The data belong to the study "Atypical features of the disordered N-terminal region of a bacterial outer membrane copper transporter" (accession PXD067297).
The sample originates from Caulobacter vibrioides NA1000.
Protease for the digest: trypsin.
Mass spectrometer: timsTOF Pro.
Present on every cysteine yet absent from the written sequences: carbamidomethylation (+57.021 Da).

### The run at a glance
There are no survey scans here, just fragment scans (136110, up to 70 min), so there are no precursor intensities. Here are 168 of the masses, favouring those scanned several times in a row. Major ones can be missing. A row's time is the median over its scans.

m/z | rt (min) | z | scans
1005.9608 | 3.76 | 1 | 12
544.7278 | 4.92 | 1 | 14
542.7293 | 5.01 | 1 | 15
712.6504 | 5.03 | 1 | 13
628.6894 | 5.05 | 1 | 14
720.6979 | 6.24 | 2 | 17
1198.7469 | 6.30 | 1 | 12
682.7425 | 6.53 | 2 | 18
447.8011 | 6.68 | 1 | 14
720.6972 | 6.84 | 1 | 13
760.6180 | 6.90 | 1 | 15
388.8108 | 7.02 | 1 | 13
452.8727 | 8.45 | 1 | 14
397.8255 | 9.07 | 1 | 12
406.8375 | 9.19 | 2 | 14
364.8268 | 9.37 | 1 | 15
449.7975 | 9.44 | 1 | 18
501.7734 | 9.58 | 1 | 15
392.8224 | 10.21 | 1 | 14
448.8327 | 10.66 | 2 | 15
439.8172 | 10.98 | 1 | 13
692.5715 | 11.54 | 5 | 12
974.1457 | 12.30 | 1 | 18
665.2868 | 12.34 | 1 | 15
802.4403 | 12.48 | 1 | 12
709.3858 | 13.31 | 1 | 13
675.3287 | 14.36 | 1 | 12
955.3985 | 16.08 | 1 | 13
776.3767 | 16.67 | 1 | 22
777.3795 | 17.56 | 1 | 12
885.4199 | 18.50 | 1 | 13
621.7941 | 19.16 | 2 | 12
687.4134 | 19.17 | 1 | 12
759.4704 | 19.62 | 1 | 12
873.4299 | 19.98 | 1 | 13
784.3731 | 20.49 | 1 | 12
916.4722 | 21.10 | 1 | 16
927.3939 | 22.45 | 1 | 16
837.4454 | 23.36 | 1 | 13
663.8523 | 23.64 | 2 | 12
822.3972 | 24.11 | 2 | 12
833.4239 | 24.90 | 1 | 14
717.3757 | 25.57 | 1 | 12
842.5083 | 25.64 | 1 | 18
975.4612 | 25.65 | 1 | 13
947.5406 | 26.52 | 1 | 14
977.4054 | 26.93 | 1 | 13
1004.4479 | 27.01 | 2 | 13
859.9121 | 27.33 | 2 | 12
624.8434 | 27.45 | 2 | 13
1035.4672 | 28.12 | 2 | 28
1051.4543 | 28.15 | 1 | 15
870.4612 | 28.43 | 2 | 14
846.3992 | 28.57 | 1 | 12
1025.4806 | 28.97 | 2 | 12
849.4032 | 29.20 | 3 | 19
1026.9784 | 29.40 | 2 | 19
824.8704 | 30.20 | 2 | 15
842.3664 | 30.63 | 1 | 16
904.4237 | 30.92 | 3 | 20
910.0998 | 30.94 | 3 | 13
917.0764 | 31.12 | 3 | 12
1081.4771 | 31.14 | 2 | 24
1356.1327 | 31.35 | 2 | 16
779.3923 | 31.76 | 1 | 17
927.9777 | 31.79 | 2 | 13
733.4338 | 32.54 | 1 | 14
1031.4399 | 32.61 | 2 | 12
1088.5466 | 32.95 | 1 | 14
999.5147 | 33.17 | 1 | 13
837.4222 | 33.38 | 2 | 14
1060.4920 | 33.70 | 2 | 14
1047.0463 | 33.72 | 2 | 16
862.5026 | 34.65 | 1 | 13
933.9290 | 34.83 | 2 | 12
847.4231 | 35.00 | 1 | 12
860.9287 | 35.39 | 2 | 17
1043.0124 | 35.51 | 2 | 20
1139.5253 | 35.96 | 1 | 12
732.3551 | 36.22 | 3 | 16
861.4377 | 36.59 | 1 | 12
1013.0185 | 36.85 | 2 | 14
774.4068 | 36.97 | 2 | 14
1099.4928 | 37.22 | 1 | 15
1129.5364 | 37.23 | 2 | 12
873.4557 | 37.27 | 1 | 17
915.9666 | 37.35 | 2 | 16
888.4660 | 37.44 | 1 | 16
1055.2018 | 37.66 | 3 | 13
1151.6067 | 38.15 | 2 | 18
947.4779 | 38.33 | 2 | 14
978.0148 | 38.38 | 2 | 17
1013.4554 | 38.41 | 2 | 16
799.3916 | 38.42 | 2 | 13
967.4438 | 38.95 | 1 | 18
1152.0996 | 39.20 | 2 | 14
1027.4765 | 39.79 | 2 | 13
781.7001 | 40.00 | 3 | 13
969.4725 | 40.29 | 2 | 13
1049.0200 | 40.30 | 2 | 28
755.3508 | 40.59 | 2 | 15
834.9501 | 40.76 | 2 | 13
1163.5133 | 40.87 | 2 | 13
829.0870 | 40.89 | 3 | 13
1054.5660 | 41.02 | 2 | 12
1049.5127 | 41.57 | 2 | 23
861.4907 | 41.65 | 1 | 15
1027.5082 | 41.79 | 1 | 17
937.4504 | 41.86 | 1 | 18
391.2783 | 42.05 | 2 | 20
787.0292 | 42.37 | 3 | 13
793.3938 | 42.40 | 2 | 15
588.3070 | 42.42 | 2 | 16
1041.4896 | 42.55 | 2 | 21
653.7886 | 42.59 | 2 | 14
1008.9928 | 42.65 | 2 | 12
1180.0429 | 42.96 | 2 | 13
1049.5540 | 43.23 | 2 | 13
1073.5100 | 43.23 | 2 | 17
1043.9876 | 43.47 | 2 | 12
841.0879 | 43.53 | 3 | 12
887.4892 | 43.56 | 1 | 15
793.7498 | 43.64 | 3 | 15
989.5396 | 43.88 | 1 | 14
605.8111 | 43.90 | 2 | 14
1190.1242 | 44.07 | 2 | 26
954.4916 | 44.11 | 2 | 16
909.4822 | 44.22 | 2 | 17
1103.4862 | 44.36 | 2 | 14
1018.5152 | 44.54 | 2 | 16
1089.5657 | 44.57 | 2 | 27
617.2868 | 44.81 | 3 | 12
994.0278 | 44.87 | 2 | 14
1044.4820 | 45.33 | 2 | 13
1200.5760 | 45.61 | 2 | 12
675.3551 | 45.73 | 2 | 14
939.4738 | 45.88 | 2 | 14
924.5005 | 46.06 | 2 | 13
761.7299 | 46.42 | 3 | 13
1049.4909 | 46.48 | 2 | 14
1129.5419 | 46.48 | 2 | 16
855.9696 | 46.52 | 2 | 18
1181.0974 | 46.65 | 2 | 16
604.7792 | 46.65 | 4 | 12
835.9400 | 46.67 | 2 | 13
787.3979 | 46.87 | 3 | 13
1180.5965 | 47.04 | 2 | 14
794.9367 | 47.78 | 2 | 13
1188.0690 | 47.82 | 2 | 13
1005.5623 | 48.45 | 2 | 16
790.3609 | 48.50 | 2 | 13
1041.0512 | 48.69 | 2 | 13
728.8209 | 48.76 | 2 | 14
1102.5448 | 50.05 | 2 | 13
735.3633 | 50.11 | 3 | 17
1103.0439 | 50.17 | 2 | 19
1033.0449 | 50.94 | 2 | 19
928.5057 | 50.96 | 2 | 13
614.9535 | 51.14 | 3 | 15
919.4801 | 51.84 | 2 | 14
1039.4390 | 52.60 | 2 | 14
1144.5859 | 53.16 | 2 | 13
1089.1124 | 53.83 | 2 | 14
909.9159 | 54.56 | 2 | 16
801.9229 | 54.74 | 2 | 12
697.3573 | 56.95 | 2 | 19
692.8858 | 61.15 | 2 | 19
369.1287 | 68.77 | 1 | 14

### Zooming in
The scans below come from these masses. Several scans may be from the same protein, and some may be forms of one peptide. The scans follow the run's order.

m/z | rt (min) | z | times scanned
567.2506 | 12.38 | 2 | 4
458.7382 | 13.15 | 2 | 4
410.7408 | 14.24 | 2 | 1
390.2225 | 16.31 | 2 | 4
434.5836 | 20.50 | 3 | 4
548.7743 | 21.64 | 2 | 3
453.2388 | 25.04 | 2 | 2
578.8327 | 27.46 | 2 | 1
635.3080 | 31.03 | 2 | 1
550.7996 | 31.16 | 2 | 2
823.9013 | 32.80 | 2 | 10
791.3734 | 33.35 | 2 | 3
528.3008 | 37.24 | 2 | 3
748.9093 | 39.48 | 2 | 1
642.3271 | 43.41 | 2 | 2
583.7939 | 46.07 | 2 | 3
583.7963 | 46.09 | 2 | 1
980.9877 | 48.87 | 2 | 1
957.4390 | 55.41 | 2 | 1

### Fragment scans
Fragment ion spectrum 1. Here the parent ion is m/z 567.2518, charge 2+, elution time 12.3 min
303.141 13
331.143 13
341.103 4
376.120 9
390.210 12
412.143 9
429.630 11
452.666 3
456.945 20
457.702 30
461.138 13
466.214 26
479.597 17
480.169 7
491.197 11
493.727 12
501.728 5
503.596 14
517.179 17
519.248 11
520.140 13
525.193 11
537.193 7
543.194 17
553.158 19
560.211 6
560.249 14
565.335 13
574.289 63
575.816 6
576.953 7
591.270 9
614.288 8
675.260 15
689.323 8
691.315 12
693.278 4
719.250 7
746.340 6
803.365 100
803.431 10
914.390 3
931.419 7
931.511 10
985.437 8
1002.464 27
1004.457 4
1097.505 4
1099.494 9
Annotated peaks: 390.210 (y4); 574.289 (y6); 689.323 (y7); 746.340 (y8); 803.365 (y9); 931.419 (y10); 466.214 (y10^2); 1002.464 (y11); 501.728 (y11^2); 331.143 (b3); 560.211 (b6); 914.390 (y10-NH3); 457.702 (y10-NH3^2); 985.437 (y11-NH3); 543.194 (b6-NH3)
Top hit: MAQGGDPSGTGR
Confidence: secure
From: Peptidyl-prolyl cis-trans isomerase (CCNA_01655, A0A0H3C7Y1)

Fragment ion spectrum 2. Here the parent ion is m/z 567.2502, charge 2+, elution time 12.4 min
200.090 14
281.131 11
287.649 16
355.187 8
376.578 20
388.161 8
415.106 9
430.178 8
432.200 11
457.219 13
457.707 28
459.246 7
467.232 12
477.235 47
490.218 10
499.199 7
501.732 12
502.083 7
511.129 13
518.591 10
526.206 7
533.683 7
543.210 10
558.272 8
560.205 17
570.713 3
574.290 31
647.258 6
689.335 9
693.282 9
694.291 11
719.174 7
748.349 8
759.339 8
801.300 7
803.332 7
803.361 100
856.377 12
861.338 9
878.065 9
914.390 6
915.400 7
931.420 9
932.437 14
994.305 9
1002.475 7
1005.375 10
The same precursor as scan 1 and at about the same time. The peaks in common include scan 1's b6, y6, y9, y10, y11 and y11^2.
Annotated peaks: 477.235 (y5); 574.290 (y6); 287.649 (y6^2); 803.361 (y9); 931.420 (y10); 1002.475 (y11); 501.732 (y11^2); 388.161 (b4); 560.205 (b6); 801.300 (b9); 914.390 (y10-NH3); 457.707 (y10-NH3^2); 915.400 (y10-NH3 isotope)
Top hit: MAQGGDPSGTGR
Confidence: secure
From: Peptidyl-prolyl cis-trans isomerase (CCNA_01655, A0A0H3C7Y1)

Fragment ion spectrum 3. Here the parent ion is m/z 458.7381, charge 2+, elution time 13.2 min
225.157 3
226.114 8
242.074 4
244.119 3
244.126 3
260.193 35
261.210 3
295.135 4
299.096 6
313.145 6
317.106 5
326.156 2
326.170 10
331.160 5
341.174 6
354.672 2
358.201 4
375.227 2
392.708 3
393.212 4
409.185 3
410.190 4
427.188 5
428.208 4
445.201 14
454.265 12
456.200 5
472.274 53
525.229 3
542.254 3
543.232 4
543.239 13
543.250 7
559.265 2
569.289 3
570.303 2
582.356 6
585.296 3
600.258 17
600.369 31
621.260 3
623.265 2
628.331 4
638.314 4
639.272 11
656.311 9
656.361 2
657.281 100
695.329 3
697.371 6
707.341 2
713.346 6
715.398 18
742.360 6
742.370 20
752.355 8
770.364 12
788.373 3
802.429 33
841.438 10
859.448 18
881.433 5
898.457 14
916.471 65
Annotated peaks: 260.193 (y2); 472.274 (y4); 600.369 (y5); 715.398 (y6); 358.201 (y6^2); 802.429 (y7); 859.448 (y8); 317.106 (b4); 445.201 (b5); 542.254 (b6); 657.281 (b7); 770.364 (b8); 454.265 (y4-H2O); 582.356 (y5-H2O); 392.708 (y7-H2O^2); 841.438 (y8-H2O); 299.096 (b4-H2O); 427.188 (b5-H2O); 525.229 (b6-NH3); 639.272 (b7-H2O); 752.355 (b8-H2O); 742.370 (a8); 916.471 (prec); 244.126 (internal DK); 326.170 (internal PDL); 331.160 (internal SDK)
Top hit: GGSDKPDLK
Confidence: secure
From: Peptidyl-prolyl cis-trans isomerase (CCNA_01655, A0A0H3C7Y1)

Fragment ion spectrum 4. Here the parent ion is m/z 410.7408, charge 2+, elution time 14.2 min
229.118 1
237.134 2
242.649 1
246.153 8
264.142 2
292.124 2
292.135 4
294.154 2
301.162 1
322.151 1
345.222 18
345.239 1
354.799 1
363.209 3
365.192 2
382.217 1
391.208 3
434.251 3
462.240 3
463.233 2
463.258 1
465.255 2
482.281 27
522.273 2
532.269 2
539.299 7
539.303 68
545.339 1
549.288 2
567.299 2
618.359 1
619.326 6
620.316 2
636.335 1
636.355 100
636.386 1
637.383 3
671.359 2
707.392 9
Annotated peaks: 246.153 (y2); 345.222 (y3); 482.281 (y4); 539.303 (y5); 636.355 (y6); 707.392 (y7); 465.255 (y4-NH3); 522.273 (y5-NH3); 619.326 (y6-NH3); 237.134 (internal HV); 294.154 (internal GHV); 365.192 (internal GHVA); 391.208 (internal PGHV); 462.240 (internal PGHVA)
Top hit: LAPGHVAR
Confidence: secure
From: Peptidyl-prolyl cis-trans isomerase (CCNA_01655, A0A0H3C7Y1)

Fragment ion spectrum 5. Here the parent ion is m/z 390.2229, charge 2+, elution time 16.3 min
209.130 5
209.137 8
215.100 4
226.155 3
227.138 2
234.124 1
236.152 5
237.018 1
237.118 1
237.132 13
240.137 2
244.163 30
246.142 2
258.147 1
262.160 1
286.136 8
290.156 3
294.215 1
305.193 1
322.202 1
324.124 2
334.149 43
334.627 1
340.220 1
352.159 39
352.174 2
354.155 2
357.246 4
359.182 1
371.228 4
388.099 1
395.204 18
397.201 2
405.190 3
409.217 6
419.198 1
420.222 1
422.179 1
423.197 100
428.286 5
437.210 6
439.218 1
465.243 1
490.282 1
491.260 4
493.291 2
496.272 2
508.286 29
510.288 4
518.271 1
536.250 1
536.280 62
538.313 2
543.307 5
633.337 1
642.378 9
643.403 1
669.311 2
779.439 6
Annotated peaks: 244.163 (y2); 357.246 (y3); 428.286 (y4); 543.307 (y5); 642.378 (y6); 237.132 (b2); 352.159 (b3); 423.197 (b4); 536.280 (b5); 633.337 (b6); 226.155 (y2-H2O); 227.138 (y2-NH3); 340.220 (y3-NH3); 334.149 (b3-H2O); 405.190 (b4-H2O); 518.271 (b5-H2O); 209.137 (a2); 395.204 (a4); 508.286 (a5); 779.439 (prec); 215.100 (internal VD); 286.136 (internal VDA)
Top hit: HVDALPK
Confidence: secure
From: Peptidyl-prolyl cis-trans isomerase (CCNA_01655, A0A0H3C7Y1)

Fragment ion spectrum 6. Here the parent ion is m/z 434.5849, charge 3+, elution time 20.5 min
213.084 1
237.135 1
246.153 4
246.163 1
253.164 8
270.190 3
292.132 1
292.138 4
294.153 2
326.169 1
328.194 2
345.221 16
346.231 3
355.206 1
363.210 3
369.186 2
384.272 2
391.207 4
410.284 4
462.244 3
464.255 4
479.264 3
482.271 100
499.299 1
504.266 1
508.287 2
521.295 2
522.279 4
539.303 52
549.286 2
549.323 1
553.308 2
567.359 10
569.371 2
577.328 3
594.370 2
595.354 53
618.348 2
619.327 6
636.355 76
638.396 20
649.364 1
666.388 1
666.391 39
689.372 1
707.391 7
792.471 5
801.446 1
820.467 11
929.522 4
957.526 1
Compared with scan 4, the neutral mass is about 481.27 Da heavier. Shared peaks include that scan's y2, y3, y5, y6 and y7.
Annotated peaks: 246.153 (y2); 345.221 (y3); 539.303 (y5); 636.355 (y6); 707.391 (y7); 270.190 (b2); 482.271 (b4); 595.354 (b5); 666.391 (b6); 820.467 (b8); 957.526 (b9); 479.264 (b9^2); 328.194 (y3-NH3); 522.279 (y5-NH3); 619.327 (y6-NH3); 253.164 (b2-NH3); 464.255 (b4-H2O); 649.364 (b6-NH3); 567.359 (a5); 638.396 (a6); 792.471 (a8); 929.522 (a9); 237.135 (internal HV); 292.138 (internal PGH); 294.153 (internal GHV); 326.169 (internal PDL); 369.186 (internal RPD); 391.207 (internal PGHV); 462.244 (internal PGHVA)
Top hit: LRPDLAPGHVAR
Confidence: secure
From: Peptidyl-prolyl cis-trans isomerase (CCNA_01655, A0A0H3C7Y1)

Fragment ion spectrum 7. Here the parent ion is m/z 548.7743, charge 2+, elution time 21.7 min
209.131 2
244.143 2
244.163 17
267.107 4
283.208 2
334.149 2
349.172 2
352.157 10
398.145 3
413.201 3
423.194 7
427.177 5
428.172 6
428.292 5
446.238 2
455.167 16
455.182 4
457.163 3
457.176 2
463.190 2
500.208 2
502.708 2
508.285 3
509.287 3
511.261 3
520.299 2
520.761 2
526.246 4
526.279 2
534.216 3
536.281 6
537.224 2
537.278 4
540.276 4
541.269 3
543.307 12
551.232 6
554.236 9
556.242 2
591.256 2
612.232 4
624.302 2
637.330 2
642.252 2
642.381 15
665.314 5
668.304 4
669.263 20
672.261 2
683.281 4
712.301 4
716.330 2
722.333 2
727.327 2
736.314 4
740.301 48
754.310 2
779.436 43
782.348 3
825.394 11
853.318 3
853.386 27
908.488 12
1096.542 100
Compared with scan 5, the neutral mass is about 317.10 Da heavier. The peaks in common include scan 5's y2, y4, y5 and y6. Moved by the same mass: that scan's b2 to 554.236 (b5 here), b3 to 669.263 (b6 here), b4 to 740.301 (b7 here), b5 to 853.386 (b8 here).
Annotated peaks: 244.163 (y2); 428.292 (y4); 543.307 (y5); 642.381 (y6); 779.436 (y7); 908.488 (y8); 455.167 (b4); 554.236 (b5); 669.263 (b6); 740.301 (b7); 853.386 (b8); 526.279 (y5-NH3); 446.238 (y8-NH3^2); 511.261 (y9-H2O^2); 427.177 (a4); 712.301 (a7); 825.394 (a8); 1096.542 (prec); 267.107 (internal EH); 352.157 (internal HVD); 398.145 (internal MEH); 423.194 (internal HVDA)
Top hit: GMEHVDALPK
Confidence: secure
From: Peptidyl-prolyl cis-trans isomerase (CCNA_01655, A0A0H3C7Y1)

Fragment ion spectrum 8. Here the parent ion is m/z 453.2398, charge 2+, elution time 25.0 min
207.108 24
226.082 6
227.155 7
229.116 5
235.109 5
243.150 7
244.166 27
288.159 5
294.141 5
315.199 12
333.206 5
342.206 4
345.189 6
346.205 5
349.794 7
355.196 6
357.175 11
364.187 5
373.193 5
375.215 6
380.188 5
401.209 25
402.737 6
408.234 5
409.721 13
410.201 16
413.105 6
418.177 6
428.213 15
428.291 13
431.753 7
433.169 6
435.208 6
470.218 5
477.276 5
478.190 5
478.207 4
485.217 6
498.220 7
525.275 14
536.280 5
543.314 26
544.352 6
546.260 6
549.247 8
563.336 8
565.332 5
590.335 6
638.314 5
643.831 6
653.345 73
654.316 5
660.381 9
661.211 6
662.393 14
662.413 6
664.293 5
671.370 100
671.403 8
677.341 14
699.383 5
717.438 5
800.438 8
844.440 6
Annotated peaks: 244.166 (y2); 315.199 (y3); 428.291 (y4); 543.314 (y5); 671.370 (y6); 409.721 (y7^2); 235.109 (b2); 478.190 (b4); 800.438 (y7-H2O); 401.209 (y7-NH3^2); 357.175 (internal QDL); 428.213 (internal QDLA)
Top hit: SFQDLAPK
Confidence: secure
From: Oligoendopeptidase F (CCNA_03422, A0A0H3CEW3)

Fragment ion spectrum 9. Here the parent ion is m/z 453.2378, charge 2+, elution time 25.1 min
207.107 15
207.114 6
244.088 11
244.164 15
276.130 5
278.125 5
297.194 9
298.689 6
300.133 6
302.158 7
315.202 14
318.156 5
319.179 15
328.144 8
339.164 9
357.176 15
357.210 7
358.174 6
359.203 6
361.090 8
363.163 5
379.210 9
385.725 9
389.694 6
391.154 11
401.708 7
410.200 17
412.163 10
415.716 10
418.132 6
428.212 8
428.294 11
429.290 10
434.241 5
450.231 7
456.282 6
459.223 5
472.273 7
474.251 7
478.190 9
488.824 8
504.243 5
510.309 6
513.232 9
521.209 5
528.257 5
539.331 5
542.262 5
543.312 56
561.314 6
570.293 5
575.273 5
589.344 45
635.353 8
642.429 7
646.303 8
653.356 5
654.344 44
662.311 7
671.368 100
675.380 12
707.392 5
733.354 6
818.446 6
Same precursor as scan 8 and at about the same time. Shared peaks include scan 8's b4, y2, y3, y5 and y6.
Annotated peaks: 244.164 (y2); 315.202 (y3); 543.312 (y5); 671.368 (y6); 818.446 (y7); 363.163 (b3); 478.190 (b4); 662.311 (b6); 653.356 (y6-H2O); 654.344 (y6-NH3); 207.114 (a2); 357.176 (internal QDL); 428.212 (internal QDLA); 504.243 (internal FQDL)
Top hit: SFQDLAPK
Confidence: secure
From: Oligoendopeptidase F (CCNA_03422, A0A0H3CEW3)

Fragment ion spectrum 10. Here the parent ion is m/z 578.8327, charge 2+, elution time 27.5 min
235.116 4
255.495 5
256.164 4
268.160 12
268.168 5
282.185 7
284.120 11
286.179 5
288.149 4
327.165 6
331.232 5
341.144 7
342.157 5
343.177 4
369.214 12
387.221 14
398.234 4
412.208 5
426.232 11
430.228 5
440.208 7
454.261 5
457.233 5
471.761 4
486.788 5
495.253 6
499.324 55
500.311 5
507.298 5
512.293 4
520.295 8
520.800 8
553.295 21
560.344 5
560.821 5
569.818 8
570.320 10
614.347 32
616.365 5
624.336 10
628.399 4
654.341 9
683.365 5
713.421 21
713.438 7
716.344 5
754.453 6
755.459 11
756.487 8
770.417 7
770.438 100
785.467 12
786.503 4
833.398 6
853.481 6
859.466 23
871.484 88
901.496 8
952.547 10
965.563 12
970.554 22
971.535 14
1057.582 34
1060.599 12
Annotated peaks: 331.232 (y3); 499.324 (y5); 614.347 (y6); 713.421 (y7); 770.438 (y8); 871.484 (y9); 970.554 (y10); 1057.582 (y11); 286.179 (b3); 387.221 (b4); 853.481 (y9-H2O); 952.547 (y10-H2O); 520.295 (y11-H2O^2); 268.168 (b3-H2O); 369.214 (b4-H2O); 426.232 (b5-H2O); 569.818 (prec-H2O^2); 570.320 (prec-NH3^2); 256.164 (internal AIA); 284.120 (internal DPA); 520.800 (y11-H2O^2 isotope)
Top hit: VSVTGVDPAIAK
Confidence: secure
From: Ribonuclease 3 (rnc, B8H627)

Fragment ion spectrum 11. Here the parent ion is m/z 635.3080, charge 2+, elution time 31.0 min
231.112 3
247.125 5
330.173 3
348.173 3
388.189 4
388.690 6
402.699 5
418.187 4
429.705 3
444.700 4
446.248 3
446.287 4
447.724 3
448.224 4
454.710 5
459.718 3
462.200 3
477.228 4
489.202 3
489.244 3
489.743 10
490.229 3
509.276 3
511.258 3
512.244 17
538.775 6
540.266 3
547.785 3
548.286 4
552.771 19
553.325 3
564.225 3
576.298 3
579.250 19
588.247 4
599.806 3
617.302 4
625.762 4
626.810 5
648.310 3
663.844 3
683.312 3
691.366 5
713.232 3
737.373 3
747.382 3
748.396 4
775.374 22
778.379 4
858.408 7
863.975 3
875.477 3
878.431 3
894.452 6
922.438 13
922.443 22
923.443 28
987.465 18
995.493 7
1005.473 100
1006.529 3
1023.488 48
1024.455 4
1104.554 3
Annotated peaks: 247.125 (y2); 348.173 (y3); 691.366 (y6); 579.250 (b6); 775.374 (b8); 388.189 (b8^2); 922.443 (b9); 1023.488 (b10); 512.244 (b10^2); 477.228 (y4-H2O); 576.298 (y5-H2O); 1005.473 (b10-H2O); 1104.554 (b11-H2O); 552.771 (b11-H2O^2); 747.382 (a8); 995.493 (a10); 617.302 (internal PDHAPV)
Top hit: TGPDHAPVFTVE
Confidence: uncertain
From: Ribonuclease 3 (rnc, B8H627), if the peptide is right

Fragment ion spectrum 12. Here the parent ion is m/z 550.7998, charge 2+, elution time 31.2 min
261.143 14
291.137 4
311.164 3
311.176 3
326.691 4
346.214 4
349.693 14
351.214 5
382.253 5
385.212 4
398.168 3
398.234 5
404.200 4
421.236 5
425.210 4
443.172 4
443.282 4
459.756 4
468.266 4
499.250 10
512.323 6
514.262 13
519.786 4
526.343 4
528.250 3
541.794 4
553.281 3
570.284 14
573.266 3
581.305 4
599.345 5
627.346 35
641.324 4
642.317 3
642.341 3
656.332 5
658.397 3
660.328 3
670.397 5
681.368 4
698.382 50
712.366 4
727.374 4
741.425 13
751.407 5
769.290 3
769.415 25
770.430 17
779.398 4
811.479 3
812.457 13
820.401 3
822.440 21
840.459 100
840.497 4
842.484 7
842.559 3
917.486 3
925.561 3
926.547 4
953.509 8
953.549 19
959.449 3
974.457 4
Annotated peaks: 261.143 (y2); 514.262 (b6); 627.346 (b7); 698.382 (b8); 349.693 (b8^2); 769.415 (b9); 385.212 (b9^2); 840.459 (b10); 953.549 (b11); 681.368 (b8-NH3); 751.407 (b9-H2O); 822.440 (b10-H2O); 468.266 (b11-H2O^2); 741.425 (a9); 812.457 (a10); 541.794 (prec-H2O^2)
Top hit: KAAADGLAAALE
Confidence: secure
From: Oligoendopeptidase F (CCNA_03422, A0A0H3CEW3)

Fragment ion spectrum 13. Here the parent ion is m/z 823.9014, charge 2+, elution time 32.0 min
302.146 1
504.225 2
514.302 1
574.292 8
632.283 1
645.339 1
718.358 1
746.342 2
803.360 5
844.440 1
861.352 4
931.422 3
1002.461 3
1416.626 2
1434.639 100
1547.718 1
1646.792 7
Against scan 1, this peptide measures about 513.30 Da heavier. Shared peaks include scan 1's y6, y8, y9, y10 and y11. Moved by the same mass: scan 1's b3 to 844.440 (b8 here).
Annotated peaks: 574.292 (y6); 746.342 (y8); 803.360 (y9); 931.422 (y10); 1002.461 (y11); 1434.639 (y15); 1547.718 (y16); 514.302 (b5); 645.339 (b6); 844.440 (b8); 632.283 (y13-NH3^2); 1416.626 (y15-H2O); 1646.792 (prec); 504.225 (internal PGFMA)
Top hit: VIPGFMAQGGDPSGTGR
Confidence: secure
From: Peptidyl-prolyl cis-trans isomerase (CCNA_01655, A0A0H3C7Y1)

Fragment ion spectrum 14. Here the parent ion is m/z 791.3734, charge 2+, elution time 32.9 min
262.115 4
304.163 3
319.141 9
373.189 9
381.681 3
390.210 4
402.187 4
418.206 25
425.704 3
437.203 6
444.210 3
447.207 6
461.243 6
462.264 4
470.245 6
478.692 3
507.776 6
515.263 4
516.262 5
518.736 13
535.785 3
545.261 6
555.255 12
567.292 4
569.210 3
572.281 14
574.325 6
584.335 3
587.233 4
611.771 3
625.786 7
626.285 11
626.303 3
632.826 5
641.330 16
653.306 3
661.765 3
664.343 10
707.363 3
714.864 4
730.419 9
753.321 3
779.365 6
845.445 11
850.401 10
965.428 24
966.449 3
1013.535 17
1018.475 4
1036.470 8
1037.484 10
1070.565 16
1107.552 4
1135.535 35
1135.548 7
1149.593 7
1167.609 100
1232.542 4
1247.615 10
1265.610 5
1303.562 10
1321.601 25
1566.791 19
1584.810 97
Annotated peaks: 447.207 (y4); 664.343 (b6); 779.365 (b7); 850.401 (b8); 425.704 (b8^2); 965.428 (b9); 1036.470 (b10); 518.736 (b10^2); 1135.535 (b11); 625.786 (b12^2); 1321.601 (b13); 1232.542 (b12-H2O); 626.285 (b12^2 isotope)
Top hit: HLANEVDADAVDALE
Confidence: secure
From: Oligoendopeptidase F (CCNA_03422, A0A0H3CEW3)

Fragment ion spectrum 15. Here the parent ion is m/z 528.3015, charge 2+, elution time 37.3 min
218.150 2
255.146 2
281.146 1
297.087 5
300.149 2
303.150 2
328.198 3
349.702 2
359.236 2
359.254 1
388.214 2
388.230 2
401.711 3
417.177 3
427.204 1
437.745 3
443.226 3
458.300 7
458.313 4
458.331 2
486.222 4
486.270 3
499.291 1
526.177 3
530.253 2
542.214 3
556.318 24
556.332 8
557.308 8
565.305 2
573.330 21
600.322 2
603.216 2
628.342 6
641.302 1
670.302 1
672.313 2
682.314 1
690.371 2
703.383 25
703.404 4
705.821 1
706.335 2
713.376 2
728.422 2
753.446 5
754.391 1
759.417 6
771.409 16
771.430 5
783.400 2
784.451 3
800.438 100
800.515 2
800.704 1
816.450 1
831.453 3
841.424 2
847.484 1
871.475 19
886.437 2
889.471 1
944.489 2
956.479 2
Annotated peaks: 499.291 (y4); 556.318 (y5); 703.383 (y6); 800.438 (y7); 871.475 (y8); 557.308 (b6); 255.146 (y2-NH3); 783.400 (y7-NH3)
Top hit: ALAPFGLNPR
Confidence: secure
From: Oligoendopeptidase F (CCNA_03422, A0A0H3CEW3)

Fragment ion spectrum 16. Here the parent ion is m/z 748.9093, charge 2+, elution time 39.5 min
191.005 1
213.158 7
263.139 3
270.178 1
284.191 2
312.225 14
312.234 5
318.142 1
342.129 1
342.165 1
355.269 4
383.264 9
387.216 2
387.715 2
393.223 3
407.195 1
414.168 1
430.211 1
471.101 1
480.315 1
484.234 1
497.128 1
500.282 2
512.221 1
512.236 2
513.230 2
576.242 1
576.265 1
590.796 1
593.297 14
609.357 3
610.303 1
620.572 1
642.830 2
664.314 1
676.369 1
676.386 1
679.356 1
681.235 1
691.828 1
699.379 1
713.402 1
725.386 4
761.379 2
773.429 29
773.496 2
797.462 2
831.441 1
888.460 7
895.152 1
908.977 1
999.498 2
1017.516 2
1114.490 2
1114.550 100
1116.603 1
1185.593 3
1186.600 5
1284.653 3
Annotated peaks: 393.223 (y3); 676.386 (y6); 773.429 (y7); 387.216 (y7^2); 888.460 (y8); 1017.516 (y9); 1114.550 (y10); 1185.593 (y11); 593.297 (y11^2); 1284.653 (y12); 642.830 (y12^2); 699.379 (y13^2); 213.158 (b2); 312.225 (b3); 383.264 (b4); 480.315 (b5); 609.357 (b6); 999.498 (y9-H2O); 355.269 (a4); 342.129 (internal PED)
Top hit: VLVAPEDPPSVFAR
Confidence: secure
From: D-mannonate oxidoreductase (CCNA_01554, A0A0H3C9R1)

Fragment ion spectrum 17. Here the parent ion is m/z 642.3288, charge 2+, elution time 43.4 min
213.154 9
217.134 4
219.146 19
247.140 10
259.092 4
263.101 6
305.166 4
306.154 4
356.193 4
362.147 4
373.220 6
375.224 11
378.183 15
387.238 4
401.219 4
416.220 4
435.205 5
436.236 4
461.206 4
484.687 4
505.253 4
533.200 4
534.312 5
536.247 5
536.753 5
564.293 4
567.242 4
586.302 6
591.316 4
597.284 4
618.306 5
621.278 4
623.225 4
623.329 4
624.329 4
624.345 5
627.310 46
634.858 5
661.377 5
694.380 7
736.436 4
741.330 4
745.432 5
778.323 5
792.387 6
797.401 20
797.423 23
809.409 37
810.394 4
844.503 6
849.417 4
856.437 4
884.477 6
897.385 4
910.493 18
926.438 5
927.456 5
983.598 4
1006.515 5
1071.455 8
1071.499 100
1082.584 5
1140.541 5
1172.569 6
Annotated peaks: 375.224 (y3); 623.329 (y5); 694.380 (y6); 809.409 (y7); 1071.499 (y9); 536.247 (y9^2); 792.387 (y7-NH3); 536.753 (y9^2 isotope)
Top hit: IVFDDATFLDK
Confidence: secure
From: Peptidyl-prolyl cis-trans isomerase (CCNA_01655, A0A0H3C7Y1)

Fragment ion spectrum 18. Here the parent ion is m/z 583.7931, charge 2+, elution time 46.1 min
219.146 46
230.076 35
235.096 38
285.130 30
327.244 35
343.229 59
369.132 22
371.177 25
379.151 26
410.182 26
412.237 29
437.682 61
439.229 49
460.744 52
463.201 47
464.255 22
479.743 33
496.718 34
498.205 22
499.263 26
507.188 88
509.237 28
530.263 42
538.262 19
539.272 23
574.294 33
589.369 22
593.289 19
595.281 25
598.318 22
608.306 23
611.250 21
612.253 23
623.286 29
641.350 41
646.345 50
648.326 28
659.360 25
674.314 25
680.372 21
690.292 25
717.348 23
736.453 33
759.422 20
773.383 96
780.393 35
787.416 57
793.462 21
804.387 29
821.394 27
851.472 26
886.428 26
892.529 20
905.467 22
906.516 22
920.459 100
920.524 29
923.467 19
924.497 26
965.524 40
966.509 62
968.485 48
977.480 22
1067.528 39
Annotated peaks: 530.263 (y4); 773.383 (y6); 1067.528 (y8); 509.237 (b4); 920.459 (b7); 460.744 (b7^2); 717.348 (b6-NH3); 219.146 (a2)
Top hit: VFFDKPWID
Confidence: probable
From: Oligoendopeptidase F (CCNA_03422, A0A0H3CEW3)

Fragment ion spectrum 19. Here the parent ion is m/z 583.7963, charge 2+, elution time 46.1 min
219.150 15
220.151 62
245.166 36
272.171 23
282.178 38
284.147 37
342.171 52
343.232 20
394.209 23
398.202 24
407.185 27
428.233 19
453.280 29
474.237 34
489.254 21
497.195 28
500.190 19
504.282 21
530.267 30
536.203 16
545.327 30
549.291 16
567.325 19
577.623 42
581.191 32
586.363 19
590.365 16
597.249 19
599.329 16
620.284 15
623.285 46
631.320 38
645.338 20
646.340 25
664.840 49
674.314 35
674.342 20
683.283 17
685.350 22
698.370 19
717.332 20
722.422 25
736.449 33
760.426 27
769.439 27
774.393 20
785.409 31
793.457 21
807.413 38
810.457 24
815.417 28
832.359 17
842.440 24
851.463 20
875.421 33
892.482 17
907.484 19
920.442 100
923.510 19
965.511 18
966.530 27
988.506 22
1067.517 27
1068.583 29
Annotated peaks: 530.267 (y4); 920.442 (y7); 1067.517 (y8); 394.209 (b3); 219.150 (a2)
Top hit: VFFDKPWID
Confidence: uncertain
From: Oligoendopeptidase F (CCNA_03422, A0A0H3CEW3), if the peptide is right

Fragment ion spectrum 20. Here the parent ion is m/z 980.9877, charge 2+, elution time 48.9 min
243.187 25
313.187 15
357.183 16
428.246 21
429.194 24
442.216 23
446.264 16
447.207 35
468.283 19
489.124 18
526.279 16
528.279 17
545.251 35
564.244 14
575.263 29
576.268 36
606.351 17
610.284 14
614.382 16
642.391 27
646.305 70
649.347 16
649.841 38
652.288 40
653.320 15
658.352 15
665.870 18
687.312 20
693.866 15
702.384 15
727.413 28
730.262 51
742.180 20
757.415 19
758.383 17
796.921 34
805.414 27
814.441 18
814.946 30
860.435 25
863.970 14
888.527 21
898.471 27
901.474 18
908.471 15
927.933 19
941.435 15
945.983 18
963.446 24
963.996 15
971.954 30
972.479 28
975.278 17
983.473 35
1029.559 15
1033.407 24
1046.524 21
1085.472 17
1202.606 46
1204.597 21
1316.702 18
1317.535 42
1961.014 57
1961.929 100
Annotated peaks: 447.207 (y4); 575.263 (y5); 646.305 (y6); 860.435 (y8); 428.246 (b4); 1202.606 (b11); 658.352 (b12^2); 693.866 (b13^2); 814.441 (b15^2); 429.194 (y4-H2O); 649.347 (b12-H2O^2); 649.841 (b12-NH3^2); 898.471 (b17-H2O^2); 972.479 (prec-NH3^2); 313.187 (internal LAQ); 814.946 (b15^2 isotope)
Top hit: DALKPQDGLYTLAQLDAE
Confidence: uncertain
From: D-mannonate oxidoreductase (CCNA_01554, A0A0H3C9R1), if the peptide is right

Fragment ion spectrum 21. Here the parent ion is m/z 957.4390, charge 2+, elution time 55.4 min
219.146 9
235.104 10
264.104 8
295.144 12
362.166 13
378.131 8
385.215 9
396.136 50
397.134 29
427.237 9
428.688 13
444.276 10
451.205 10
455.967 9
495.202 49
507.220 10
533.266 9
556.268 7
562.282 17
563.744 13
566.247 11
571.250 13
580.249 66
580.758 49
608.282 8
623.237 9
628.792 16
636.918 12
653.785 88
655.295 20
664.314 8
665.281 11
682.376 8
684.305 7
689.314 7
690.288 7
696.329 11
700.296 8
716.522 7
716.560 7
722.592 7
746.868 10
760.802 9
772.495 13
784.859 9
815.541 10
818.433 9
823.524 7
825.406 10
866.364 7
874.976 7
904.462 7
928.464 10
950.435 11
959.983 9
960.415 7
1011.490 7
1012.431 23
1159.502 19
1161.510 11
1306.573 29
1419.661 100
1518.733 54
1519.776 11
Annotated peaks: 396.136 (y3); 495.202 (y4); 608.282 (y5); 1012.431 (b10); 1159.502 (b11); 1306.573 (b12); 1419.661 (b13); 1518.733 (b14); 378.131 (y3-H2O); 295.144 (b3-H2O); 507.220 (b5-H2O); 665.281 (b7-H2O); 866.364 (b9-H2O)
Top hit: TPNPDSANSQFFIVFDD
Confidence: favoured
From: Peptidyl-prolyl cis-trans isomerase (CCNA_01655, A0A0H3C7Y1), if the peptide is right

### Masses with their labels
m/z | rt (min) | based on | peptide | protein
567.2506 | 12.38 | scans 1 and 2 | MAQGGDPSGTGR | Peptidyl-prolyl cis-trans isomerase (A0A0H3C7Y1)
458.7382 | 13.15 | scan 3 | GGSDKPDLK | Peptidyl-prolyl cis-trans isomerase (A0A0H3C7Y1)
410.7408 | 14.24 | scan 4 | LAPGHVAR | Peptidyl-prolyl cis-trans isomerase (A0A0H3C7Y1)
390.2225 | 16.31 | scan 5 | HVDALPK | Peptidyl-prolyl cis-trans isomerase (A0A0H3C7Y1)
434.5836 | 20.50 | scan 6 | LRPDLAPGHVAR | Peptidyl-prolyl cis-trans isomerase (A0A0H3C7Y1)
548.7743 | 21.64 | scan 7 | GMEHVDALPK | Peptidyl-prolyl cis-trans isomerase (A0A0H3C7Y1)
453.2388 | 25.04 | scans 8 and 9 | SFQDLAPK | Oligoendopeptidase F (A0A0H3CEW3)
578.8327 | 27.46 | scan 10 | VSVTGVDPAIAK | rnc
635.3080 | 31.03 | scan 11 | TGPDHAPVFTVE (only a guess) | rnc, if the peptide is right
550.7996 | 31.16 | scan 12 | KAAADGLAAALE | Oligoendopeptidase F (A0A0H3CEW3)
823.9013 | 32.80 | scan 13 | VIPGFMAQGGDPSGTGR | Peptidyl-prolyl cis-trans isomerase (A0A0H3C7Y1)
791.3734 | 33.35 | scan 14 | HLANEVDADAVDALE | Oligoendopeptidase F (A0A0H3CEW3)
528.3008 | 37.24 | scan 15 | ALAPFGLNPR | Oligoendopeptidase F (A0A0H3CEW3)
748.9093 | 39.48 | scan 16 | VLVAPEDPPSVFAR | D-mannonate oxidoreductase (A0A0H3C9R1)
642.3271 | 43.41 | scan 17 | IVFDDATFLDK | Peptidyl-prolyl cis-trans isomerase (A0A0H3C7Y1)
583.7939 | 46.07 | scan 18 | VFFDKPWID | Oligoendopeptidase F (A0A0H3CEW3)
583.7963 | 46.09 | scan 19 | VFFDKPWID (uncertain) | Oligoendopeptidase F (A0A0H3CEW3), if the peptide is right
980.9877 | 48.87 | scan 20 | DALKPQDGLYTLAQLDAE (uncertain) | D-mannonate oxidoreductase (A0A0H3C9R1), if the peptide is right
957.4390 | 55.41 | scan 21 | TPNPDSANSQFFIVFDD (uncertain) | Peptidyl-prolyl cis-trans isomerase (A0A0H3C7Y1), if the peptide is right

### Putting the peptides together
- Scans 1, 2, 3, 4, 5, 6, 7, 13 and 17: 8 peptides of Peptidyl-prolyl cis-trans isomerase (CCNA_01655, A0A0H3C7Y1). These scans cover residues 22-33, 51-76, 106-116 and 127-136 of its 155 residues. Scan 21 may belong here too.
- Scans 8, 9, 12, 14, 15 and 18: 5 peptides of Oligoendopeptidase F (CCNA_03422, A0A0H3CEW3). These scans cover residues 213-224, 258-272, 328-335, 342-350 and 564-573 of its 596 residues. Scan 19 may belong here too.